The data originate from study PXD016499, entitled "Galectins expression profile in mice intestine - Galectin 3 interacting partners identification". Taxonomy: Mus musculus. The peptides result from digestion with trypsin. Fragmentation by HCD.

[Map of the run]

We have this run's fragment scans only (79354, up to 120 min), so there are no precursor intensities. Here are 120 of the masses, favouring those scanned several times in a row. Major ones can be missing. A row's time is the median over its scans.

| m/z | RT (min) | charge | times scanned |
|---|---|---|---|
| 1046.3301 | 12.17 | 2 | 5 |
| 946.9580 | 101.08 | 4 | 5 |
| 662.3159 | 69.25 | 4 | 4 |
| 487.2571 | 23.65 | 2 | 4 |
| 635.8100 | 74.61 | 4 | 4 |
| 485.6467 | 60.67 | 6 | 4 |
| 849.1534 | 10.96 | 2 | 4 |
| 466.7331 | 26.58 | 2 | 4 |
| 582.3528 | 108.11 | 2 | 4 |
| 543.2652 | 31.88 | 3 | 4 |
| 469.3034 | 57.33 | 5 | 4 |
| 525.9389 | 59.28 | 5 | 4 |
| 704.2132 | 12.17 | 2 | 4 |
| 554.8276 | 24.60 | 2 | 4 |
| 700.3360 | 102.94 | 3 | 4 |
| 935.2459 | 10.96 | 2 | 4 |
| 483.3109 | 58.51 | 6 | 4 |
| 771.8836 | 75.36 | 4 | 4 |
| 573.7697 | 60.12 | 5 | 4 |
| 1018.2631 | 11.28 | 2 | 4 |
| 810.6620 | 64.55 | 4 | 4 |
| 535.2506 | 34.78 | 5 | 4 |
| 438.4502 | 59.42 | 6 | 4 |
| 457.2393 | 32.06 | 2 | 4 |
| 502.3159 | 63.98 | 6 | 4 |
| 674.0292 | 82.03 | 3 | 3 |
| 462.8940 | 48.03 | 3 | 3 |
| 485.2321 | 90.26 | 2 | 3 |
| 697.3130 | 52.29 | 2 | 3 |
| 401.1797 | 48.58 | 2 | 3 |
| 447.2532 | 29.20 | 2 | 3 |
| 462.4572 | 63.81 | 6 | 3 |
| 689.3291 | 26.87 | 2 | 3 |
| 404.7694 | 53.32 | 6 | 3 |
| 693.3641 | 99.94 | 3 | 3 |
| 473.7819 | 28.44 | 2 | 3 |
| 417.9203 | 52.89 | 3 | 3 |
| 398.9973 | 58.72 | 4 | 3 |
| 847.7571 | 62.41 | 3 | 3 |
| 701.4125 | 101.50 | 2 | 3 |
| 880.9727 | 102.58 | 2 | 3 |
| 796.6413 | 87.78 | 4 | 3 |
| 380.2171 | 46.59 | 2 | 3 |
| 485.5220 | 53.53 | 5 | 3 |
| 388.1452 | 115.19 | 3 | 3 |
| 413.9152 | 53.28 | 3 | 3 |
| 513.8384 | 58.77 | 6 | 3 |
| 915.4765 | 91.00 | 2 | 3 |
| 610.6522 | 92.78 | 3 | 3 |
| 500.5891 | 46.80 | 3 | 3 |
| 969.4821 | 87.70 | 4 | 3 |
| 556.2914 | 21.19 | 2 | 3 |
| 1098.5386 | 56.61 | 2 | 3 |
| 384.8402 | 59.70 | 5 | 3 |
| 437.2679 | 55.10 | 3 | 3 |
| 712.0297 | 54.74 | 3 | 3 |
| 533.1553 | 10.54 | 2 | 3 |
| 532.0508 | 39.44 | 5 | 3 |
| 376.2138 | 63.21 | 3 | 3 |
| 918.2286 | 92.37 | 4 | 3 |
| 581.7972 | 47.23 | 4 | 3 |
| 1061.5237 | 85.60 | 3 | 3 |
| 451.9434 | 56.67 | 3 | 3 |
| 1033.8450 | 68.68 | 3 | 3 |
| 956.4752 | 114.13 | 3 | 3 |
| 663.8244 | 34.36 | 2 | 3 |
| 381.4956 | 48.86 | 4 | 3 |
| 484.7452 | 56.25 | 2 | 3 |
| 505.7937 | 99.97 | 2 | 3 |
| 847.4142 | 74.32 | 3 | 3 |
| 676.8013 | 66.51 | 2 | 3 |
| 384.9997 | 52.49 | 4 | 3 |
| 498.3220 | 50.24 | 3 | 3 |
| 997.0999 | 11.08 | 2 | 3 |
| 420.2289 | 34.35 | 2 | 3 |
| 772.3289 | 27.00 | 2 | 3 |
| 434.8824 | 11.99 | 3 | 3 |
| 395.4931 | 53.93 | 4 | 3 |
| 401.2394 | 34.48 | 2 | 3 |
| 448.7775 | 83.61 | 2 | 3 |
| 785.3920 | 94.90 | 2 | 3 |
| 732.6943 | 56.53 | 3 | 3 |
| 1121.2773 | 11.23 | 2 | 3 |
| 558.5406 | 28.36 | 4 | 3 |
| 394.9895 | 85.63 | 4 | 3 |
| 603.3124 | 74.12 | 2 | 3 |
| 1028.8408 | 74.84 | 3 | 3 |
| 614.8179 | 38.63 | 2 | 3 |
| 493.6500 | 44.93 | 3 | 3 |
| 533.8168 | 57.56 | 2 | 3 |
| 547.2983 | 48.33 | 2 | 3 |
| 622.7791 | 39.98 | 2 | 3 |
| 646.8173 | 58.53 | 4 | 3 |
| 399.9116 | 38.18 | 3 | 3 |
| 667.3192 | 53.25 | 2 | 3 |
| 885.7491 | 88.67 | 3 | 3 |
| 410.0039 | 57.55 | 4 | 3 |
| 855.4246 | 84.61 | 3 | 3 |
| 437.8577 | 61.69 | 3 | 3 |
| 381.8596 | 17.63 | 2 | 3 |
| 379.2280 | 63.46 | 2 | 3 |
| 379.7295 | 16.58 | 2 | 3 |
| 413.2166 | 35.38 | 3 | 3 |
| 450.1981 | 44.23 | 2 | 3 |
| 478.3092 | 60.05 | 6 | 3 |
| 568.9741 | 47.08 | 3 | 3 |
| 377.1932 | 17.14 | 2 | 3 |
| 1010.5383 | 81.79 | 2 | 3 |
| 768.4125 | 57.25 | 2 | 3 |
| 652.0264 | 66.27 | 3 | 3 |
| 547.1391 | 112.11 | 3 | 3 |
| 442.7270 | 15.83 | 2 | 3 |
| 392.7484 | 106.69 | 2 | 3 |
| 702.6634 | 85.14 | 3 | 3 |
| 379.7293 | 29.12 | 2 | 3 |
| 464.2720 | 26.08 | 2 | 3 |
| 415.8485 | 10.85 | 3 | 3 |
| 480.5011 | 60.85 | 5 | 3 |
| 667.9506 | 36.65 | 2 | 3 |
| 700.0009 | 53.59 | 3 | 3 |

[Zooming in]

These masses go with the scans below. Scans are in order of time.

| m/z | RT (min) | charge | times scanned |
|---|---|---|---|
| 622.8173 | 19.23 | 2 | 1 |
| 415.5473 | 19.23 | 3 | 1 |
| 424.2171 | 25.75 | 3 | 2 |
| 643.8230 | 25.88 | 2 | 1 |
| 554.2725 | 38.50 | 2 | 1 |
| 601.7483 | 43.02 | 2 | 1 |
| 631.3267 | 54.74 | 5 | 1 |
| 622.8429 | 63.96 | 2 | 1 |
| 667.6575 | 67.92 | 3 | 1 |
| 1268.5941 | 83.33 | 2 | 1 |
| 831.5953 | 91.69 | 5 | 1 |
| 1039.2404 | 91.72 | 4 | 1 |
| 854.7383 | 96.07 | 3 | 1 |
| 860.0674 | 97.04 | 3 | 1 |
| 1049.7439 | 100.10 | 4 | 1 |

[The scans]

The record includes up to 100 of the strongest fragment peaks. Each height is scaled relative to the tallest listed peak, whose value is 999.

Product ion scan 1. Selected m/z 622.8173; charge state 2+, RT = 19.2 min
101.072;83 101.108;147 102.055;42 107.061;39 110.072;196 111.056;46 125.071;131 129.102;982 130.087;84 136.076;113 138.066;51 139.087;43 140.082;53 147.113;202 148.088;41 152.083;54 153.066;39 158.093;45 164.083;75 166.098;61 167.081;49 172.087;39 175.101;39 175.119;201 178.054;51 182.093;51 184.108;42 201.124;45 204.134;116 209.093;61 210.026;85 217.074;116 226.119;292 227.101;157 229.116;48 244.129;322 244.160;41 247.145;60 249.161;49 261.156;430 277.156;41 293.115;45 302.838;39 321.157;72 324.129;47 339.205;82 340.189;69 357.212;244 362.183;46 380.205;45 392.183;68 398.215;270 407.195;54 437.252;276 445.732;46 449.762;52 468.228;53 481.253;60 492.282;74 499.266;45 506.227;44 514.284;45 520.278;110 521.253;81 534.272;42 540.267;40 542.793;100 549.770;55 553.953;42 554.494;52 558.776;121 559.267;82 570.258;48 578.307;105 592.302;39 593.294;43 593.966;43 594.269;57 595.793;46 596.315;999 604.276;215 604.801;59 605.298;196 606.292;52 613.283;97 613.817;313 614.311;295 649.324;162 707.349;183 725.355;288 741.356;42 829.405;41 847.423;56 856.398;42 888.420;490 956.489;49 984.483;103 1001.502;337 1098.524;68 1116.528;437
Peak annotations:
* 147.113 = y1 +K
* 204.134 = y2 +G
* 261.156 = y3 +G
* 398.215 = y4 +H
* 499.266 = y5 +T
* 596.315 = y6 +P
* 725.355 = y7 +E
* 888.420 = y8 +Y
* 1001.502 = y9 +L
* 1116.528 = y10 +D
* 558.776 = y10++
* 244.129 = b2 +KD
* 357.212 = b3 +L
* 520.278 = b4 +Y
* 649.324 = b5 +E
* 847.423 = b7 +PT
* 984.483 = b8 +H
* 521.253 = b9++ +G
* 1098.524 = b10 +G
* 549.770 = b10++
* 129.102 = y1-H2O
* 130.087 = y1-NH3
* 380.205 = y4-H2O
* 481.253 = y5-H2O
* 578.307 = y6-H2O
* 707.349 = y7-H2O
* 226.119 = b2-H2O
* 227.101 = b2-NH3
* 339.205 = b3-H2O
* 340.189 = b3-NH3
* 829.405 = b7-H2O
* 101.108 = a1
* 492.282 = a4
* 956.489 = a8
* 613.817 = precursor-H2O++
* 614.311 = precursor-NH3++
* 201.124 = internal-DL-CO
* 229.116 = internal-DL
* 249.161 = internal-LY-CO
* 277.156 = internal-LY
* 293.115 = internal-YE
* 392.183 = internal-DLY
* 102.055 = immonium E
* 110.072 = immonium H
* 136.076 = immonium Y
Rank 1: KDLYEPTHGGK
Probability correct: 0.99

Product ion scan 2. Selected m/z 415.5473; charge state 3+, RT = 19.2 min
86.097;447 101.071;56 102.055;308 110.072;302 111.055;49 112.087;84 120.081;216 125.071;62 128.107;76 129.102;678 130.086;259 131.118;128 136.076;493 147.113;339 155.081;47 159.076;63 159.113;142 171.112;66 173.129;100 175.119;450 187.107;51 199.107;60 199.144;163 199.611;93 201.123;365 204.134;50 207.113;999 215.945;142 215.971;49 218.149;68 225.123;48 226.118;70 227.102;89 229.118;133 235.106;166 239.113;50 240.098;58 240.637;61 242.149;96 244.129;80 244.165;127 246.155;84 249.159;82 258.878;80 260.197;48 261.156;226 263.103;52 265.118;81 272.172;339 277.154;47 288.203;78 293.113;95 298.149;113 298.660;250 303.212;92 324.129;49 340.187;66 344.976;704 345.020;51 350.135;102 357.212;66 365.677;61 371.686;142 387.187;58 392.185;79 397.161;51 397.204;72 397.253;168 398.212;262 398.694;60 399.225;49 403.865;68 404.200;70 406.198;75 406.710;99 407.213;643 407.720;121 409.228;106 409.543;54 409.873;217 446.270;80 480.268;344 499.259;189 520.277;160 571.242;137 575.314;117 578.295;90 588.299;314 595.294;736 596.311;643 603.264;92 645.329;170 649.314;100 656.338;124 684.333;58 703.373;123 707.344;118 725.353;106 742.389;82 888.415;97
The same neutral mass as scan 1, in a different charge state and at about the same time. The peaks in common include scan 1's y1, y2, y3, y4, y5, y6, y7 and y8.
Peak annotations:
* 147.113 = y1 +K
* 204.134 = y2 +G
* 261.156 = y3 +G
* 398.212 = y4 +H
* 199.611 = y4++
* 499.259 = y5 +T
* 596.311 = y6 +P
* 298.660 = y6++
* 725.353 = y7 +E
* 888.415 = y8 +Y
* 244.129 = b2 +KD
* 357.212 = b3 +L
* 520.277 = b4 +Y
* 649.314 = b5 +E
* 129.102 = y1-H2O
* 130.086 = y1-NH3
* 187.107 = y2-NH3
* 578.295 = y6-H2O
* 707.344 = y7-H2O
* 226.118 = b2-H2O
* 227.102 = b2-NH3
* 340.187 = b3-NH3
* 409.543 = precursor-H2O+++
* 409.873 = precursor-NH3+++
* 406.198 = internal-LYE
* 86.097 = immonium L/I
* 102.055 = immonium E
* 110.072 = immonium H
* 136.076 = immonium Y
Rank 1: KDLYEPTHGGK
Probability correct: 0.99
Further peaks fit a co-eluting peptide: SFDAHPR [z=2] - y1 175.119, b2 235.106, y2 272.172, b3 350.135, y3 409.228, y4 480.268, y5 595.294

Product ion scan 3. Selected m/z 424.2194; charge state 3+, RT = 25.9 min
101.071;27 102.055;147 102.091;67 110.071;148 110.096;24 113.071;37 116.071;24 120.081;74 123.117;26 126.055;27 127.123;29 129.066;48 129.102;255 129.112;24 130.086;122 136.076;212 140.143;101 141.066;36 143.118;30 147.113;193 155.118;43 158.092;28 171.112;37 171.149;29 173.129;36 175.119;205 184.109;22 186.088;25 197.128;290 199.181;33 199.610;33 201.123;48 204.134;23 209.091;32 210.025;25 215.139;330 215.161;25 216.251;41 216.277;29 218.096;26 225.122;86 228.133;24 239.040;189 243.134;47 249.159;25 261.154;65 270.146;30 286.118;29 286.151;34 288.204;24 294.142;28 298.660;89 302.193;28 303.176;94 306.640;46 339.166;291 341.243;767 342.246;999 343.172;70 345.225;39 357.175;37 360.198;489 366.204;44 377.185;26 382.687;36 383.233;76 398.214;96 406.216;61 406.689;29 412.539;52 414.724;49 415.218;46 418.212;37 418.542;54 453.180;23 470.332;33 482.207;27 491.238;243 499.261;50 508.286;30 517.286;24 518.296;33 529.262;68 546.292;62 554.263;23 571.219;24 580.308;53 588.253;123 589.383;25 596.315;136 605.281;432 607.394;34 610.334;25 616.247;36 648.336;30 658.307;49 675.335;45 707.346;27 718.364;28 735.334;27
Relative to scan 2, this peptide measures about 26.02 Da heavier. The peaks in common include scan 2's y1, y2, y3, y4, y4++, y5, y6 and y6++. Shifted by that mass: scan 2's b2 to 270.146, b3 to 383.233, b4 to 546.292, b5 to 675.335.
Peak annotations:
* 147.113 = y1 +K
* 204.134 = y2 +G
* 261.154 = y3 +G
* 398.214 = y4 +H
* 199.610 = y4++
* 499.261 = y5 +T
* 596.315 = y6 +P
* 298.660 = y6++
* 155.118 = b1 +[Delta:H(2)C(2)]-K
* 270.146 = b2 +D
* 383.233 = b3 +L
* 546.292 = b4 +Y
* 675.335 = b5 +E
* 129.102 = y1-H2O
* 130.086 = y1-NH3
* 707.346 = y7-H2O
* 366.204 = b3-NH3
* 529.262 = b4-NH3
* 658.307 = b5-NH3
* 554.263 = b10-NH3++
* 127.123 = a1
* 518.296 = a4
* 418.212 = precursor-H2O+++
* 418.542 = precursor-NH3+++
* 102.055 = immonium E
* 110.071 = immonium H
* 136.076 = immonium Y
Rank 1: [Delta:H(2)C(2)]-KDLYEPTHGGK
Probability correct: 0.85
Runners-up: something else 0.15

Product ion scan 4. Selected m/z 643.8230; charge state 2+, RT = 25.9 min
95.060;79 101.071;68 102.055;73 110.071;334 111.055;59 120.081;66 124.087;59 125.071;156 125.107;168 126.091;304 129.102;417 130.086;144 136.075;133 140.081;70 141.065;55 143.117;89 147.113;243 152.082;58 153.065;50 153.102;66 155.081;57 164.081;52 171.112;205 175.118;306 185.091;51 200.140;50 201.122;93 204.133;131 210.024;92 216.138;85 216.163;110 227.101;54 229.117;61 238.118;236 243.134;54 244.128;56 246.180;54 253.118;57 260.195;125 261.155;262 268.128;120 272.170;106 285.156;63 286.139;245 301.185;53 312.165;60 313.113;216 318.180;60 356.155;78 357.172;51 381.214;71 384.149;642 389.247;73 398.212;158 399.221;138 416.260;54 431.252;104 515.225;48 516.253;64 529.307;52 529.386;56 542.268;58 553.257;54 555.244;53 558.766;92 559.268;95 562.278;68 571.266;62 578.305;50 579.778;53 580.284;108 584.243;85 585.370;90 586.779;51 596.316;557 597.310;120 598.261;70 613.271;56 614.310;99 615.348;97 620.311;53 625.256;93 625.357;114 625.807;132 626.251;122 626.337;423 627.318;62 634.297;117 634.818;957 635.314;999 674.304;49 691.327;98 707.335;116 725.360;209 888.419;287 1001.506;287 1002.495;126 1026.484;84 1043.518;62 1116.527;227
Compared with scan 2, the neutral mass is about 42.01 Da heavier. Recurring here: that scan's y1, y2, y3, y4, y6, y7 and y8. Shifted by that mass: that scan's b2 to 286.139, b3 to 399.221, b4 to 562.278, b5 to 691.327.
Peak annotations:
* 147.113 = y1 +K
* 204.133 = y2 +G
* 261.155 = y3 +G
* 398.212 = y4 +H
* 596.316 = y6 +PT
* 725.360 = y7 +E
* 888.419 = y8 +Y
* 1001.506 = y9 +L
* 1116.527 = y10 +D
* 558.766 = y10++
* 171.112 = b1 +[Acetyl]-K
* 286.139 = b2 +D
* 399.221 = b3 +L
* 562.278 = b4 +Y
* 691.327 = b5 +E
* 1026.484 = b8 +PTH
* 129.102 = y1-H2O
* 130.086 = y1-NH3
* 244.128 = y3-NH3
* 578.305 = y6-H2O
* 707.335 = y7-H2O
* 268.128 = b2-H2O
* 381.214 = b3-H2O
* 674.304 = b5-NH3
* 143.117 = a1
* 634.818 = precursor-H2O++
* 635.314 = precursor-NH3++
* 201.122 = internal-DL-CO
* 227.101 = internal-EP
* 229.117 = internal-DL
* 102.055 = immonium E
* 110.071 = immonium H
* 136.075 = immonium Y
* 559.268 = y10++ iso1
Rank 1: [Acetyl]-KDLYEPTHGGK
Probability correct: 0.90

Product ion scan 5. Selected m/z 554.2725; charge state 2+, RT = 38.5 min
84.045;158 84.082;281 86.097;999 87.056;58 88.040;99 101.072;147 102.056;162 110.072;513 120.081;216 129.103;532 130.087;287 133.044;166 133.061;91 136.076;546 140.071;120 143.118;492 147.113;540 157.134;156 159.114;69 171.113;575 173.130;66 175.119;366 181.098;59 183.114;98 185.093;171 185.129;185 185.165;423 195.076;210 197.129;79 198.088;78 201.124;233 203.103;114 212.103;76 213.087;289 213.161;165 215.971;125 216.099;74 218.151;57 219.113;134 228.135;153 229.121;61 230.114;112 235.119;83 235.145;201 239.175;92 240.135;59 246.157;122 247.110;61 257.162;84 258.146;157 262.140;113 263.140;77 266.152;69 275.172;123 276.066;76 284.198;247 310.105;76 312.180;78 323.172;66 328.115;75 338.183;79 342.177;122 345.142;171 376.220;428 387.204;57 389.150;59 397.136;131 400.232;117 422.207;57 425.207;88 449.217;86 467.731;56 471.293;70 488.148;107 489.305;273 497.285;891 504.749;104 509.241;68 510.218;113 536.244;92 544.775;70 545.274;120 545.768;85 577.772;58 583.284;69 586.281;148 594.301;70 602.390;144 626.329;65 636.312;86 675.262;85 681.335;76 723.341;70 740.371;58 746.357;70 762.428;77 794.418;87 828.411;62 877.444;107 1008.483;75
Peak annotations:
* 147.113 = y1 +K
* 275.172 = y2 +Q
* 376.220 = y3 +T
* 489.305 = y4 +L
* 602.390 = y5 +L
* 762.428 = y6 +C[Carbamidomethyl]
* 877.444 = y7 +D
* 129.103 = y1-H2O
* 130.087 = y1-NH3
* 257.162 = y2-H2O
* 258.146 = y2-NH3
* 471.293 = y4-H2O
* 213.087 = b2-H2O
* 328.115 = b3-H2O
* 488.148 = b4-H2O
* 102.056 = a1
* 203.103 = a2
* 545.274 = precursor-H2O++
* 389.150 = internal-DC[Carbamidomethyl]L
* 84.045 = immonium E-H2O
* 84.082 = immonium K-NH3
* 86.097 = immonium L/I
* 88.040 = immonium D
* 101.072 = immonium Q
* 133.044 = immonium C(cam)
Rank 1: ETDC[Carbamidomethyl]LLTQK
Probability correct: 0.99

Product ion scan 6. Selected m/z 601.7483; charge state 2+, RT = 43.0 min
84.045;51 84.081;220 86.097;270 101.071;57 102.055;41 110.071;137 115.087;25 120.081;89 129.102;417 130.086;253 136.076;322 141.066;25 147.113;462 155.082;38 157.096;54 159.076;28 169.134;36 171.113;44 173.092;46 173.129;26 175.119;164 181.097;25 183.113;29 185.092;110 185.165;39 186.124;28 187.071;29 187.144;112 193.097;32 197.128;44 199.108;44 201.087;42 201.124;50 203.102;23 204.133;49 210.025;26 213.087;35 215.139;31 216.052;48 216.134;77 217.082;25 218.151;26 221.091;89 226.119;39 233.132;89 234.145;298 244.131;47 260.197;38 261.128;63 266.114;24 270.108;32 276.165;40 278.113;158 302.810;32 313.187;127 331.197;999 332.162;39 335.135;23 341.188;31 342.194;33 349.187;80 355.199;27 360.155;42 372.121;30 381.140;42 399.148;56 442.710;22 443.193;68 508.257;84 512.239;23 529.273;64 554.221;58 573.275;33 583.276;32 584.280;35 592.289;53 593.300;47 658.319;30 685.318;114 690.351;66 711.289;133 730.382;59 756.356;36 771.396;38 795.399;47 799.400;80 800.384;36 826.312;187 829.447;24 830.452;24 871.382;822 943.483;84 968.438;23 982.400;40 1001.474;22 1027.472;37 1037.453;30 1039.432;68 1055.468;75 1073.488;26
Peak annotations:
* 175.119 = y1 +R
* 711.289 = y6
* 826.312 = y7 +D
* 982.400 = y9 +GV
* 1039.432 = y10 +G
* 221.091 = b2 +YG
* 278.113 = b3 +G
* 193.097 = a2
* 120.081 = immonium F
* 136.076 = immonium Y
Rank 1: YGGVDGGC[Carbamidomethyl]FDR
Probability correct: 0.90
Further peaks fit a co-eluting peptide: M[Oxidation]LATLEPEQR [z=2] - b2 261.128, b3 332.162, y4 529.273, y5 658.319, y6 771.396, y8 943.483

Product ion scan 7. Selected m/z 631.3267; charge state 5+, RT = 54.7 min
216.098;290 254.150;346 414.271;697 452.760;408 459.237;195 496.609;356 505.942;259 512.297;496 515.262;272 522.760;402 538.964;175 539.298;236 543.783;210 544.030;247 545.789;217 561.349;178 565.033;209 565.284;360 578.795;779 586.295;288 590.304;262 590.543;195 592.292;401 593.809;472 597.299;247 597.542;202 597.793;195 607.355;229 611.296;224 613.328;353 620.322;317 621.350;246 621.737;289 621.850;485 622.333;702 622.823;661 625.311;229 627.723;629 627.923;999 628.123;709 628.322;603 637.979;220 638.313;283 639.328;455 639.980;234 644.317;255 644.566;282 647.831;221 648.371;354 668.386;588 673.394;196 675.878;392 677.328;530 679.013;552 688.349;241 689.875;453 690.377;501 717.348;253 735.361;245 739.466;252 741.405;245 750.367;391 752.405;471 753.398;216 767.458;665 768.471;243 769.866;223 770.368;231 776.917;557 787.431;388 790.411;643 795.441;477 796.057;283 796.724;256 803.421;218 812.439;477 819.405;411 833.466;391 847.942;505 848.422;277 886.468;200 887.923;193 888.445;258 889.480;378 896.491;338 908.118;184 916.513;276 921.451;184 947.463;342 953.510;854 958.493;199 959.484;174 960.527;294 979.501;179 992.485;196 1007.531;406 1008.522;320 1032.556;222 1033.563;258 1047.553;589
Peak annotations:
* 414.271 = y4
* 561.349 = y5 +F
* 648.371 = y6 +S
* 795.441 = y7 +F
* 896.491 = y8 +T
* 953.510 = y9 +G
* 545.789 = y10++ +H
* 647.831 = y12++ +GF
* 769.866 = y14++ +ED
* 819.405 = y15++ +V
* 887.923 = y16++ +H
* 592.292 = y16+++
* 637.979 = y17+++ +H
* 717.348 = y19+++ +TH
* 750.367 = y20+++ +V
* 796.057 = y21+++ +H
* 512.297 = b4
* 668.386 = b6 +VG
* 767.458 = b7 +V
* 452.760 = b8++ +H
* 621.350 = b11++ +VTH
* 689.875 = b12++ +H
* 505.942 = b13+++ +H
* 538.964 = b14+++ +V
* 620.322 = b16+++ +ED
* 958.493 = b17++ +G
* 639.328 = b17+++
* 688.349 = b18+++ +F
* 947.463 = y17-H2O++
* 627.723 = precursor-H2O^5
* 627.923 = precursor-NH3^5
* 539.298 = b14+++ iso1
* 628.123 = precursor-NH3^5 iso1
* 628.322 = precursor-NH3^5 iso2
* 638.313 = y17+++ iso1
* 690.377 = b12++ iso1
* 770.368 = y14++ iso1
Rank 1: RLQNVGVHVTHHHVEDGFHGTFSFPGLK
Probability correct: 0.99

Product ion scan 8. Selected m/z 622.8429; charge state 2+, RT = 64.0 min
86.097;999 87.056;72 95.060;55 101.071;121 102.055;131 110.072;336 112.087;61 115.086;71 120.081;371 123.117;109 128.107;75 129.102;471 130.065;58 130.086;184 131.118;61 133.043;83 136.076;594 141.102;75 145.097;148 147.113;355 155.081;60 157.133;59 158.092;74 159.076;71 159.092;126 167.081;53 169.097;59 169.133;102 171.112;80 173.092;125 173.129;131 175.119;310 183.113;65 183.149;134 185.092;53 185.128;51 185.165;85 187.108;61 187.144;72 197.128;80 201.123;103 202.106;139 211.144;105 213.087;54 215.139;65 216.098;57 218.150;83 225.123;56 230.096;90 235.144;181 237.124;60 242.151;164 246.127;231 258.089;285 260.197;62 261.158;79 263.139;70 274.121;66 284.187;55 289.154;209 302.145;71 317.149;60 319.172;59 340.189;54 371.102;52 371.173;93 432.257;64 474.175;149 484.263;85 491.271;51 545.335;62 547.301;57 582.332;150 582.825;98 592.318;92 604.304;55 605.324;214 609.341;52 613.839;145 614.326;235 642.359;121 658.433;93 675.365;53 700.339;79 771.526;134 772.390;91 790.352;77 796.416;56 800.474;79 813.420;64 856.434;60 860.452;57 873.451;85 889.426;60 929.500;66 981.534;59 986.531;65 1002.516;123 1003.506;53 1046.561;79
Peak annotations:
* 175.119 = y1 +R
* 319.172 = y3 +SG
* 432.257 = y4 +I
* 545.335 = y5 +I
* 658.433 = y6 +I
* 1046.561 = y9 +C[Carbamidomethyl]DI
* 474.175 = b3 +[Acetyl]-RC[Carbamidomethyl]D
* 700.339 = b5 +II
* 813.420 = b6 +I
* 158.092 = y1-NH3
* 302.145 = y3-NH3
* 613.839 = precursor-H2O++
* 614.326 = precursor-NH3++
* 86.097 = immonium L/I
* 112.087 = immonium R-NH3
* 133.043 = immonium C(cam)
Rank 1: [Acetyl]-RC[Carbamidomethyl]DIIIISGR
Probability correct: 0.65
Runners-up: something else 0.35

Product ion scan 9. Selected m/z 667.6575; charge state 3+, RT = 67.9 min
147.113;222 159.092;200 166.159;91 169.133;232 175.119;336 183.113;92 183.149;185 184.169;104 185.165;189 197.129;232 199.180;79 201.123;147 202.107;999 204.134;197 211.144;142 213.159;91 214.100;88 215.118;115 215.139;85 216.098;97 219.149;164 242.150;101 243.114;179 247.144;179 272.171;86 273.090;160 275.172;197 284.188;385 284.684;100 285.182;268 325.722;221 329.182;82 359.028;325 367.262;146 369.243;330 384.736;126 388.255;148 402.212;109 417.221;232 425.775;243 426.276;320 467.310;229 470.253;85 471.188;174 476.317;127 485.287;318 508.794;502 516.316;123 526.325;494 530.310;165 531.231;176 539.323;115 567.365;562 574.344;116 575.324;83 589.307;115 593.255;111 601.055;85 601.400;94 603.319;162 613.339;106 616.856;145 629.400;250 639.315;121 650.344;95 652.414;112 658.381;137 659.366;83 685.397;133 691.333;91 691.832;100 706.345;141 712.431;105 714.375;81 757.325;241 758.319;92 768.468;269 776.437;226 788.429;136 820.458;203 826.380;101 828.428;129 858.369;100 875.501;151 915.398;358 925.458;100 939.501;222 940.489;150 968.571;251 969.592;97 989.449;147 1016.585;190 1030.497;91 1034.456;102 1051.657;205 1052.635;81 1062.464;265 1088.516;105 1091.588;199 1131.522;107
Peak annotations:
* 147.113 = y1 +K
* 204.134 = y2 +G
* 275.172 = y3 +A
* 388.255 = y4 +L
* 516.316 = y5 +Q
* 629.400 = y6 +L
* 776.437 = y7 +M[Oxidation]
* 939.501 = y8 +Y
* 470.253 = y8++
* 531.231 = b4
* 757.325 = b6 +PE
* 858.369 = b7 +T
* 915.398 = b8 +G
* 1062.464 = b9 +F
* 712.431 = y7-CH4SO
* 875.501 = y8-CH4SO
Rank 1: C[Carbamidomethyl]VRDPETGFYM[Oxidation]LQLAGK
Probability correct: 0.99

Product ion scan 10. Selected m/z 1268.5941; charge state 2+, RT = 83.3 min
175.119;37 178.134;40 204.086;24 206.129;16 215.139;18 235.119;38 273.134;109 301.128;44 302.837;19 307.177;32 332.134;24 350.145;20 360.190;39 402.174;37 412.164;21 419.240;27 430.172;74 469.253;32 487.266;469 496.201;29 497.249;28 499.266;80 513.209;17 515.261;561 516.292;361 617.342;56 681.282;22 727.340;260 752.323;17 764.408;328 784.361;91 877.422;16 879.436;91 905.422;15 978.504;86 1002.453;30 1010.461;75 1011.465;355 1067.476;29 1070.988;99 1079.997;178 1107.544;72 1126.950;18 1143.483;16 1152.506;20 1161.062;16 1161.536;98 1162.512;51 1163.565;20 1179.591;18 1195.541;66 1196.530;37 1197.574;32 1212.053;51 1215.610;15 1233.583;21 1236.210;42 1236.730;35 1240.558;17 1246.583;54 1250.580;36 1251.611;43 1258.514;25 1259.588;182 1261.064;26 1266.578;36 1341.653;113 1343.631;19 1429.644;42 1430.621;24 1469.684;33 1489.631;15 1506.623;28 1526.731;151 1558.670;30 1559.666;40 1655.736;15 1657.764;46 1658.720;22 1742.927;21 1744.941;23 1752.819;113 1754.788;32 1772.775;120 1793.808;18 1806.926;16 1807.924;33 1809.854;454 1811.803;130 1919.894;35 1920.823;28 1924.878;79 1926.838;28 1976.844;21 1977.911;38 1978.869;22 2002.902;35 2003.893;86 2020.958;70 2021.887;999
Peak annotations:
* 175.119 = y1 +R
* 419.240 = y3 +PF
* 516.292 = y4 +P
* 617.342 = y5 +T
* 764.408 = y6 +F
* 879.436 = y7 +D
* 978.504 = y8 +V
* 1107.544 = y9 +E
* 1341.653 = y11 +AY
* 1469.684 = y12 +Q
* 1526.731 = y13 +G
* 1752.819 = y15 +PE
* 1809.854 = y16 +G
* 905.422 = y16++
* 1924.878 = y17 +D
* 1011.465 = y18++ +P
* 1079.997 = y19++ +H
* 1161.536 = y20++ +Y
* 1212.053 = y21++ +T
* 215.139 = b2 +IT
* 515.261 = b4 +YH
* 727.340 = b6 +PD
* 784.361 = b7 +G
* 1010.461 = b9 +PE
* 1067.476 = b10 +G
* 1195.541 = b11 +Q
* 1266.578 = b12 +A
* 1429.644 = b13 +Y
* 1558.670 = b14 +E
* 1657.764 = b15 +V
* 1772.775 = b16 +D
* 499.266 = y4-NH3
* 1070.988 = y19-H2O++
* 1152.506 = y20-H2O++
* 360.190 = b3-H2O
* 497.249 = b4-H2O
* 1754.788 = b16-H2O
* 2002.902 = b18-H2O
* 2003.893 = b18-NH3
* 487.266 = a4
* 1259.588 = precursor-H2O++
* 235.119 = internal-HP
* 273.134 = internal-YH-CO
* 301.128 = internal-YH
* 350.145 = internal-HPD
* 402.174 = internal-TYH
* 496.201 = internal-PDGPE
* 513.209 = internal-YHPD
* 1559.666 = b14 iso1
Rank 1: ITYHPDGPEGQAYEVDFTPPFR
Probability correct: 0.99

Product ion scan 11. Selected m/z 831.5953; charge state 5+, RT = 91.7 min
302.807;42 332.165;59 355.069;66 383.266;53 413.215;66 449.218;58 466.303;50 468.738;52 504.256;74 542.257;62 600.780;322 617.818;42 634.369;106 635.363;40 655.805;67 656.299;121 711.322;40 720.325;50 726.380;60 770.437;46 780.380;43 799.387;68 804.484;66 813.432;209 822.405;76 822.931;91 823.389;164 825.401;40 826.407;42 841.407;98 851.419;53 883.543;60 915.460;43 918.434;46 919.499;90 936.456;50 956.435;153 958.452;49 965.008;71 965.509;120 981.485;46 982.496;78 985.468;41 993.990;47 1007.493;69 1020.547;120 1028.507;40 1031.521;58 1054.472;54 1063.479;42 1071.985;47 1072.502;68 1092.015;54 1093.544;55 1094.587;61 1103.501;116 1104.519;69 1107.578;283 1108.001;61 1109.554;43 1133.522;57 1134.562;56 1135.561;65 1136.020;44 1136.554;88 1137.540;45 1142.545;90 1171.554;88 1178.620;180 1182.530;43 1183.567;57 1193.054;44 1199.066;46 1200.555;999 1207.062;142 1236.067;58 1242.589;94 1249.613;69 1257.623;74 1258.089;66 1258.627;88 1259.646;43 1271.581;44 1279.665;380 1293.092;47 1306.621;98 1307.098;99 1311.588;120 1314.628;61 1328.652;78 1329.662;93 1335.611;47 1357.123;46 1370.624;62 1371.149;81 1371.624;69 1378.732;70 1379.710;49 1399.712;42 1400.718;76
Peak annotations:
* 413.215 = y3 +HEK
* 542.257 = y4 +E
* 726.380 = y6 +AL
* 841.407 = y7 +D
* 956.435 = y8 +D
* 1103.501 = y9 +F
* 1200.555 = y10 +P
* 600.780 = y10++
* 1134.562 = b20++
* 1249.613 = b22++ +ET
* 985.468 = b26+++
* 823.389 = y7-H2O
* 1311.588 = y11-NH3
* 655.805 = y11-H2O++
* 656.299 = y11-NH3++
* 720.325 = y12-NH3++
* 1379.710 = b13-H2O
Rank 1: LTAAQALAHPFFEPFRDPEEETEAQQPFDDALEHEK
Probability correct: 0.90

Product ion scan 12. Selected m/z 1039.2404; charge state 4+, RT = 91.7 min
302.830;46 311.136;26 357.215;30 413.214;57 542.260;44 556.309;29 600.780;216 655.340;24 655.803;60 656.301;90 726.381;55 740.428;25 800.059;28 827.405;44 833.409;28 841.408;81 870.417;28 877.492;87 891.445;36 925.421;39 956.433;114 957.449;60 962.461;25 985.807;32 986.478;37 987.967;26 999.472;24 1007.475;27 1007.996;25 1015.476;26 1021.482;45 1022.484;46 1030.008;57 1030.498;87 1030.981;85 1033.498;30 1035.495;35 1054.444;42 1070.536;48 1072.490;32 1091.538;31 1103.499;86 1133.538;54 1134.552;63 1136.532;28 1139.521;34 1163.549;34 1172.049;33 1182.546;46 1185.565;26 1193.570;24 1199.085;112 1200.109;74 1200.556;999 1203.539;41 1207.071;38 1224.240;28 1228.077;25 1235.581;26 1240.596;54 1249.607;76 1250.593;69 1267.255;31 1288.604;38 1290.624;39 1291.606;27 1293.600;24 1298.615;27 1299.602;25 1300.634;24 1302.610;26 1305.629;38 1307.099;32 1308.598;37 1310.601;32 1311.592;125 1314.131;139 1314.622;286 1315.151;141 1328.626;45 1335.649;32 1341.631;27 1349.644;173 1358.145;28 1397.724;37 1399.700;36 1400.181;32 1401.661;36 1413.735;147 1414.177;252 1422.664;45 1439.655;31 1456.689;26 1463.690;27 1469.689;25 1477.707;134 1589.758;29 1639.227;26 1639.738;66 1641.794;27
The same neutral mass as scan 11, at another charge and at about the same time. The peaks in common include scan 11's y3, y4, y6, y7, y8, y9, y10 and y10++.
Peak annotations:
* 413.214 = y3 +HEK
* 542.260 = y4 +E
* 655.340 = y5 +L
* 726.381 = y6 +A
* 841.408 = y7 +D
* 956.433 = y8 +D
* 1103.499 = y9 +F
* 1200.556 = y10 +P
* 600.780 = y10++
* 1328.626 = y11 +Q
* 1456.689 = y12 +Q
* 1639.227 = y27++
* 357.215 = b4
* 556.309 = b6 +QA
* 740.428 = b8 +LA
* 877.492 = b9 +H
* 1397.724 = b13
* 1134.552 = b20++
* 1199.085 = b21++ +E
* 1249.607 = b22++ +T
* 833.409 = b22+++
* 1314.131 = b23++ +E
* 1349.644 = b24++ +A
* 1477.707 = b26++ +QQ
* 1293.600 = b34+++
* 1182.546 = y10-H2O
* 1310.601 = y11-H2O
* 1311.592 = y11-NH3
* 655.803 = y11-H2O++
* 656.301 = y11-NH3++
* 1439.655 = y12-NH3
* 1639.738 = y14-NH3
* 1240.596 = b22-H2O++
* 1305.629 = b23-NH3++
* 1314.622 = b23++ iso1
Rank 1: LTAAQALAHPFFEPFRDPEEETEAQQPFDDALEHEK
Probability correct: 0.99

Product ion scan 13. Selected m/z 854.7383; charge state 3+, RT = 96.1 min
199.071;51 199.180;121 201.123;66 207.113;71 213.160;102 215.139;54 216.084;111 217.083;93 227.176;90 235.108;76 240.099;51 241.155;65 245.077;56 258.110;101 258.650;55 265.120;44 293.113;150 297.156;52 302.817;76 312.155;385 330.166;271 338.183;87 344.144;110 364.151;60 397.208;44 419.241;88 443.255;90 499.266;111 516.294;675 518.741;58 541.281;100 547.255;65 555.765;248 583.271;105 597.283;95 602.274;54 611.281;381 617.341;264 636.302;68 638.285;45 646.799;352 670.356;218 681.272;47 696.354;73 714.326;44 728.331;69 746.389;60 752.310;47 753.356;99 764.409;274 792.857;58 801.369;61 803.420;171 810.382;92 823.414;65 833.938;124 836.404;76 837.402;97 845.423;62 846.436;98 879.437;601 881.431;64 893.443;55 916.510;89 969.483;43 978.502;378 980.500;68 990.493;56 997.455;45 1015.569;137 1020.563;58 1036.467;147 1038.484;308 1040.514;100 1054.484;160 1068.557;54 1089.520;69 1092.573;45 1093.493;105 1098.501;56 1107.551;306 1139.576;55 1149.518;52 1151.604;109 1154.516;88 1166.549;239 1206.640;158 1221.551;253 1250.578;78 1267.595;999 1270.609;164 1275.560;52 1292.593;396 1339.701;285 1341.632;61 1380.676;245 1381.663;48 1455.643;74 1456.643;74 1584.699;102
Peak annotations: none
Rank 1: not identified

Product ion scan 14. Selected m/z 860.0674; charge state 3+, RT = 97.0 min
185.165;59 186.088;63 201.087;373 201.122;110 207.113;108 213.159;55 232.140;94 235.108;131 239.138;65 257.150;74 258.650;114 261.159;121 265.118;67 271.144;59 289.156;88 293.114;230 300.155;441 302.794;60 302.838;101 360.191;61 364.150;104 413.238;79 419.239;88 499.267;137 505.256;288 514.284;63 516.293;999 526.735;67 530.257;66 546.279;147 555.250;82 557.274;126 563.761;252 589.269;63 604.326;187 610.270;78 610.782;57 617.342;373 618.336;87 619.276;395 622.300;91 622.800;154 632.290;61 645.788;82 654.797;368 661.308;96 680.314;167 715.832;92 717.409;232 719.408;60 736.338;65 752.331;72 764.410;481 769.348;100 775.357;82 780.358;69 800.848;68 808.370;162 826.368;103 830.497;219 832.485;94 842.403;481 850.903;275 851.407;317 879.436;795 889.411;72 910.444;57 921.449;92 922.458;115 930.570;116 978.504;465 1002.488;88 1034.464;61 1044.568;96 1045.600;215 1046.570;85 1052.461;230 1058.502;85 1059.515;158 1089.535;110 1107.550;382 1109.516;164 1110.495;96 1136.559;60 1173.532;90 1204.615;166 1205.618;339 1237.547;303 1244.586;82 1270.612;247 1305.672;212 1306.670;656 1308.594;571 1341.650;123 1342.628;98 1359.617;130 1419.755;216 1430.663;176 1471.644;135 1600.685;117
Peak annotations:
* 419.239 = y3 +PFR
* 516.293 = y4 +P
* 258.650 = y4++
* 617.342 = y5 +T
* 764.410 = y6 +F
* 879.436 = y7 +D
* 978.504 = y8 +V
* 1107.550 = y9 +E
* 1270.612 = y10 +Y
* 1341.650 = y11 +A
* 257.150 = b2 +[Acetyl]-IT
* 557.274 = b4 +YH
* 769.348 = b6 +PD
* 826.368 = b7 +G
* 1052.461 = b9 +PE
* 526.735 = b9++
* 555.250 = b10++ +G
* 1237.547 = b11 +Q
* 619.276 = b11++
* 1308.594 = b12 +A
* 654.797 = b12++
* 1471.644 = b13 +Y
* 736.338 = b13++
* 1600.685 = b14 +E
* 800.848 = b14++
* 499.267 = y4-NH3
* 1089.535 = y9-H2O
* 239.138 = b2-H2O
* 808.370 = b7-H2O
* 1034.464 = b9-H2O
* 610.270 = b11-H2O++
* 645.788 = b12-H2O++
* 186.088 = internal-GQ
* 207.113 = internal-AY-CO
* 235.108 = internal-AY
* 265.118 = internal-TY
* 293.114 = internal-YE
* 364.150 = internal-AYE
Rank 1: [Acetyl]-ITYHPDGPEGQAYEVDFTPPFR
Probability correct: 0.45
Runners-up: something else 0.55

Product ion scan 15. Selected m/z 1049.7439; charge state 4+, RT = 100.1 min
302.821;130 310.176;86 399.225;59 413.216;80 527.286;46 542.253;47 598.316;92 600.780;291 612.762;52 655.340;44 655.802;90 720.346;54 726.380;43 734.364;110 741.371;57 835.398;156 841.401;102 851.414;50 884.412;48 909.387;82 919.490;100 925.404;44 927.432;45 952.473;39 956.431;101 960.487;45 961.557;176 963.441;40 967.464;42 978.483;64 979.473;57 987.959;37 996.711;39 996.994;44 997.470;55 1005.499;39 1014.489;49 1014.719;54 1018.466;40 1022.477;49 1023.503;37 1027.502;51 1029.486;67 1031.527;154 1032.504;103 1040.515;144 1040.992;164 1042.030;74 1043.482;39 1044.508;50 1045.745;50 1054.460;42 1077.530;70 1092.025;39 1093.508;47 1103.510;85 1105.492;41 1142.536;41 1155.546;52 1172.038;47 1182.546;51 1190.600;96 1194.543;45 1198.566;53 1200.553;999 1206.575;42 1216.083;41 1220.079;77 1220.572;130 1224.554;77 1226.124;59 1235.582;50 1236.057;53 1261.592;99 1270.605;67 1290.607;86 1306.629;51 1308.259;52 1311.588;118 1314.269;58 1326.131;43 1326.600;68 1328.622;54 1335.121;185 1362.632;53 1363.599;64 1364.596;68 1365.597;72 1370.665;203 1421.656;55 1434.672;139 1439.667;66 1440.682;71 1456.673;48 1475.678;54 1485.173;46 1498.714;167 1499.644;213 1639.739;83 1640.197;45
Compared with scan 11, this peptide measures about 42.01 Da heavier. Recurring here: scan 11's y3, y4, y6, y7, y8, y9, y10 and y10++. Shifted by that mass, divided by the ion's charge: that scan's b20++ to 1155.546, b22++ to 1270.605.
Peak annotations:
* 413.216 = y3 +HEK
* 542.253 = y4 +E
* 655.340 = y5 +L
* 726.380 = y6 +A
* 841.401 = y7 +D
* 956.431 = y8 +D
* 1103.510 = y9 +F
* 1200.553 = y10 +P
* 600.780 = y10++
* 1328.622 = y11 +Q
* 1456.673 = y12 +Q
* 399.225 = b4
* 527.286 = b5 +Q
* 598.316 = b6 +A
* 919.490 = b9 +LAH
* 1155.546 = b20++
* 1220.079 = b21++ +E
* 1270.605 = b22++ +T
* 1335.121 = b23++ +E
* 1370.665 = b24++ +A
* 1434.672 = b25++ +Q
* 1498.714 = b26++ +Q
* 1182.546 = y10-H2O
* 1311.588 = y11-NH3
* 655.802 = y11-H2O++
* 1439.667 = y12-NH3
* 1639.739 = y14-NH3
* 310.176 = b3-H2O
* 1261.592 = b22-H2O++
* 1326.131 = b23-H2O++
* 1326.600 = b23-NH3++
* 1220.572 = b21++ iso1
* 1440.682 = y12-NH3 iso1
Rank 1: [Acetyl]-LTAAQALAHPFFEPFRDPEEETEAQQPFDDALEHEK
Probability correct: 0.85
Runners-up: something else 0.15

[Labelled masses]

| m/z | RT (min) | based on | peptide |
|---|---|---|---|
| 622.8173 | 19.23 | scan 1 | KDLYEPTHGGK |
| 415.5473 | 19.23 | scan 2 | KDLYEPTHGGK |
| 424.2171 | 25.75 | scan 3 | [Delta:H(2)C(2)]-KDLYEPTHGGK |
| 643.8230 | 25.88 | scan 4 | [Acetyl]-KDLYEPTHGGK |
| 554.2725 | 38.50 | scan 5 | ETDC[Carbamidomethyl]LLTQK |
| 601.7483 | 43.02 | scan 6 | YGGVDGGC[Carbamidomethyl]FDR |
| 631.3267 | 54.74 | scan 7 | RLQNVGVHVTHHHVEDGFHGTFSFPGLK |
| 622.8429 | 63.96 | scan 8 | [Acetyl]-RC[Carbamidomethyl]DIIIISGR (uncertain) |
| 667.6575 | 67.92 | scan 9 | C[Carbamidomethyl]VRDPETGFYM[Oxidation]LQLAGK |
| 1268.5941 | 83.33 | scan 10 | ITYHPDGPEGQAYEVDFTPPFR |
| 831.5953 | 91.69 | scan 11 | LTAAQALAHPFFEPFRDPEEETEAQQPFDDALEHEK |
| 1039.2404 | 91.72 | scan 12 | LTAAQALAHPFFEPFRDPEEETEAQQPFDDALEHEK |
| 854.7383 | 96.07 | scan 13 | unknown |
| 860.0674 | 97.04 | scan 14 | [Acetyl]-ITYHPDGPEGQAYEVDFTPPFR (only a guess) |
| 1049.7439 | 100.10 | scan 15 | [Acetyl]-LTAAQALAHPFFEPFRDPEEETEAQQPFDDALEHEK |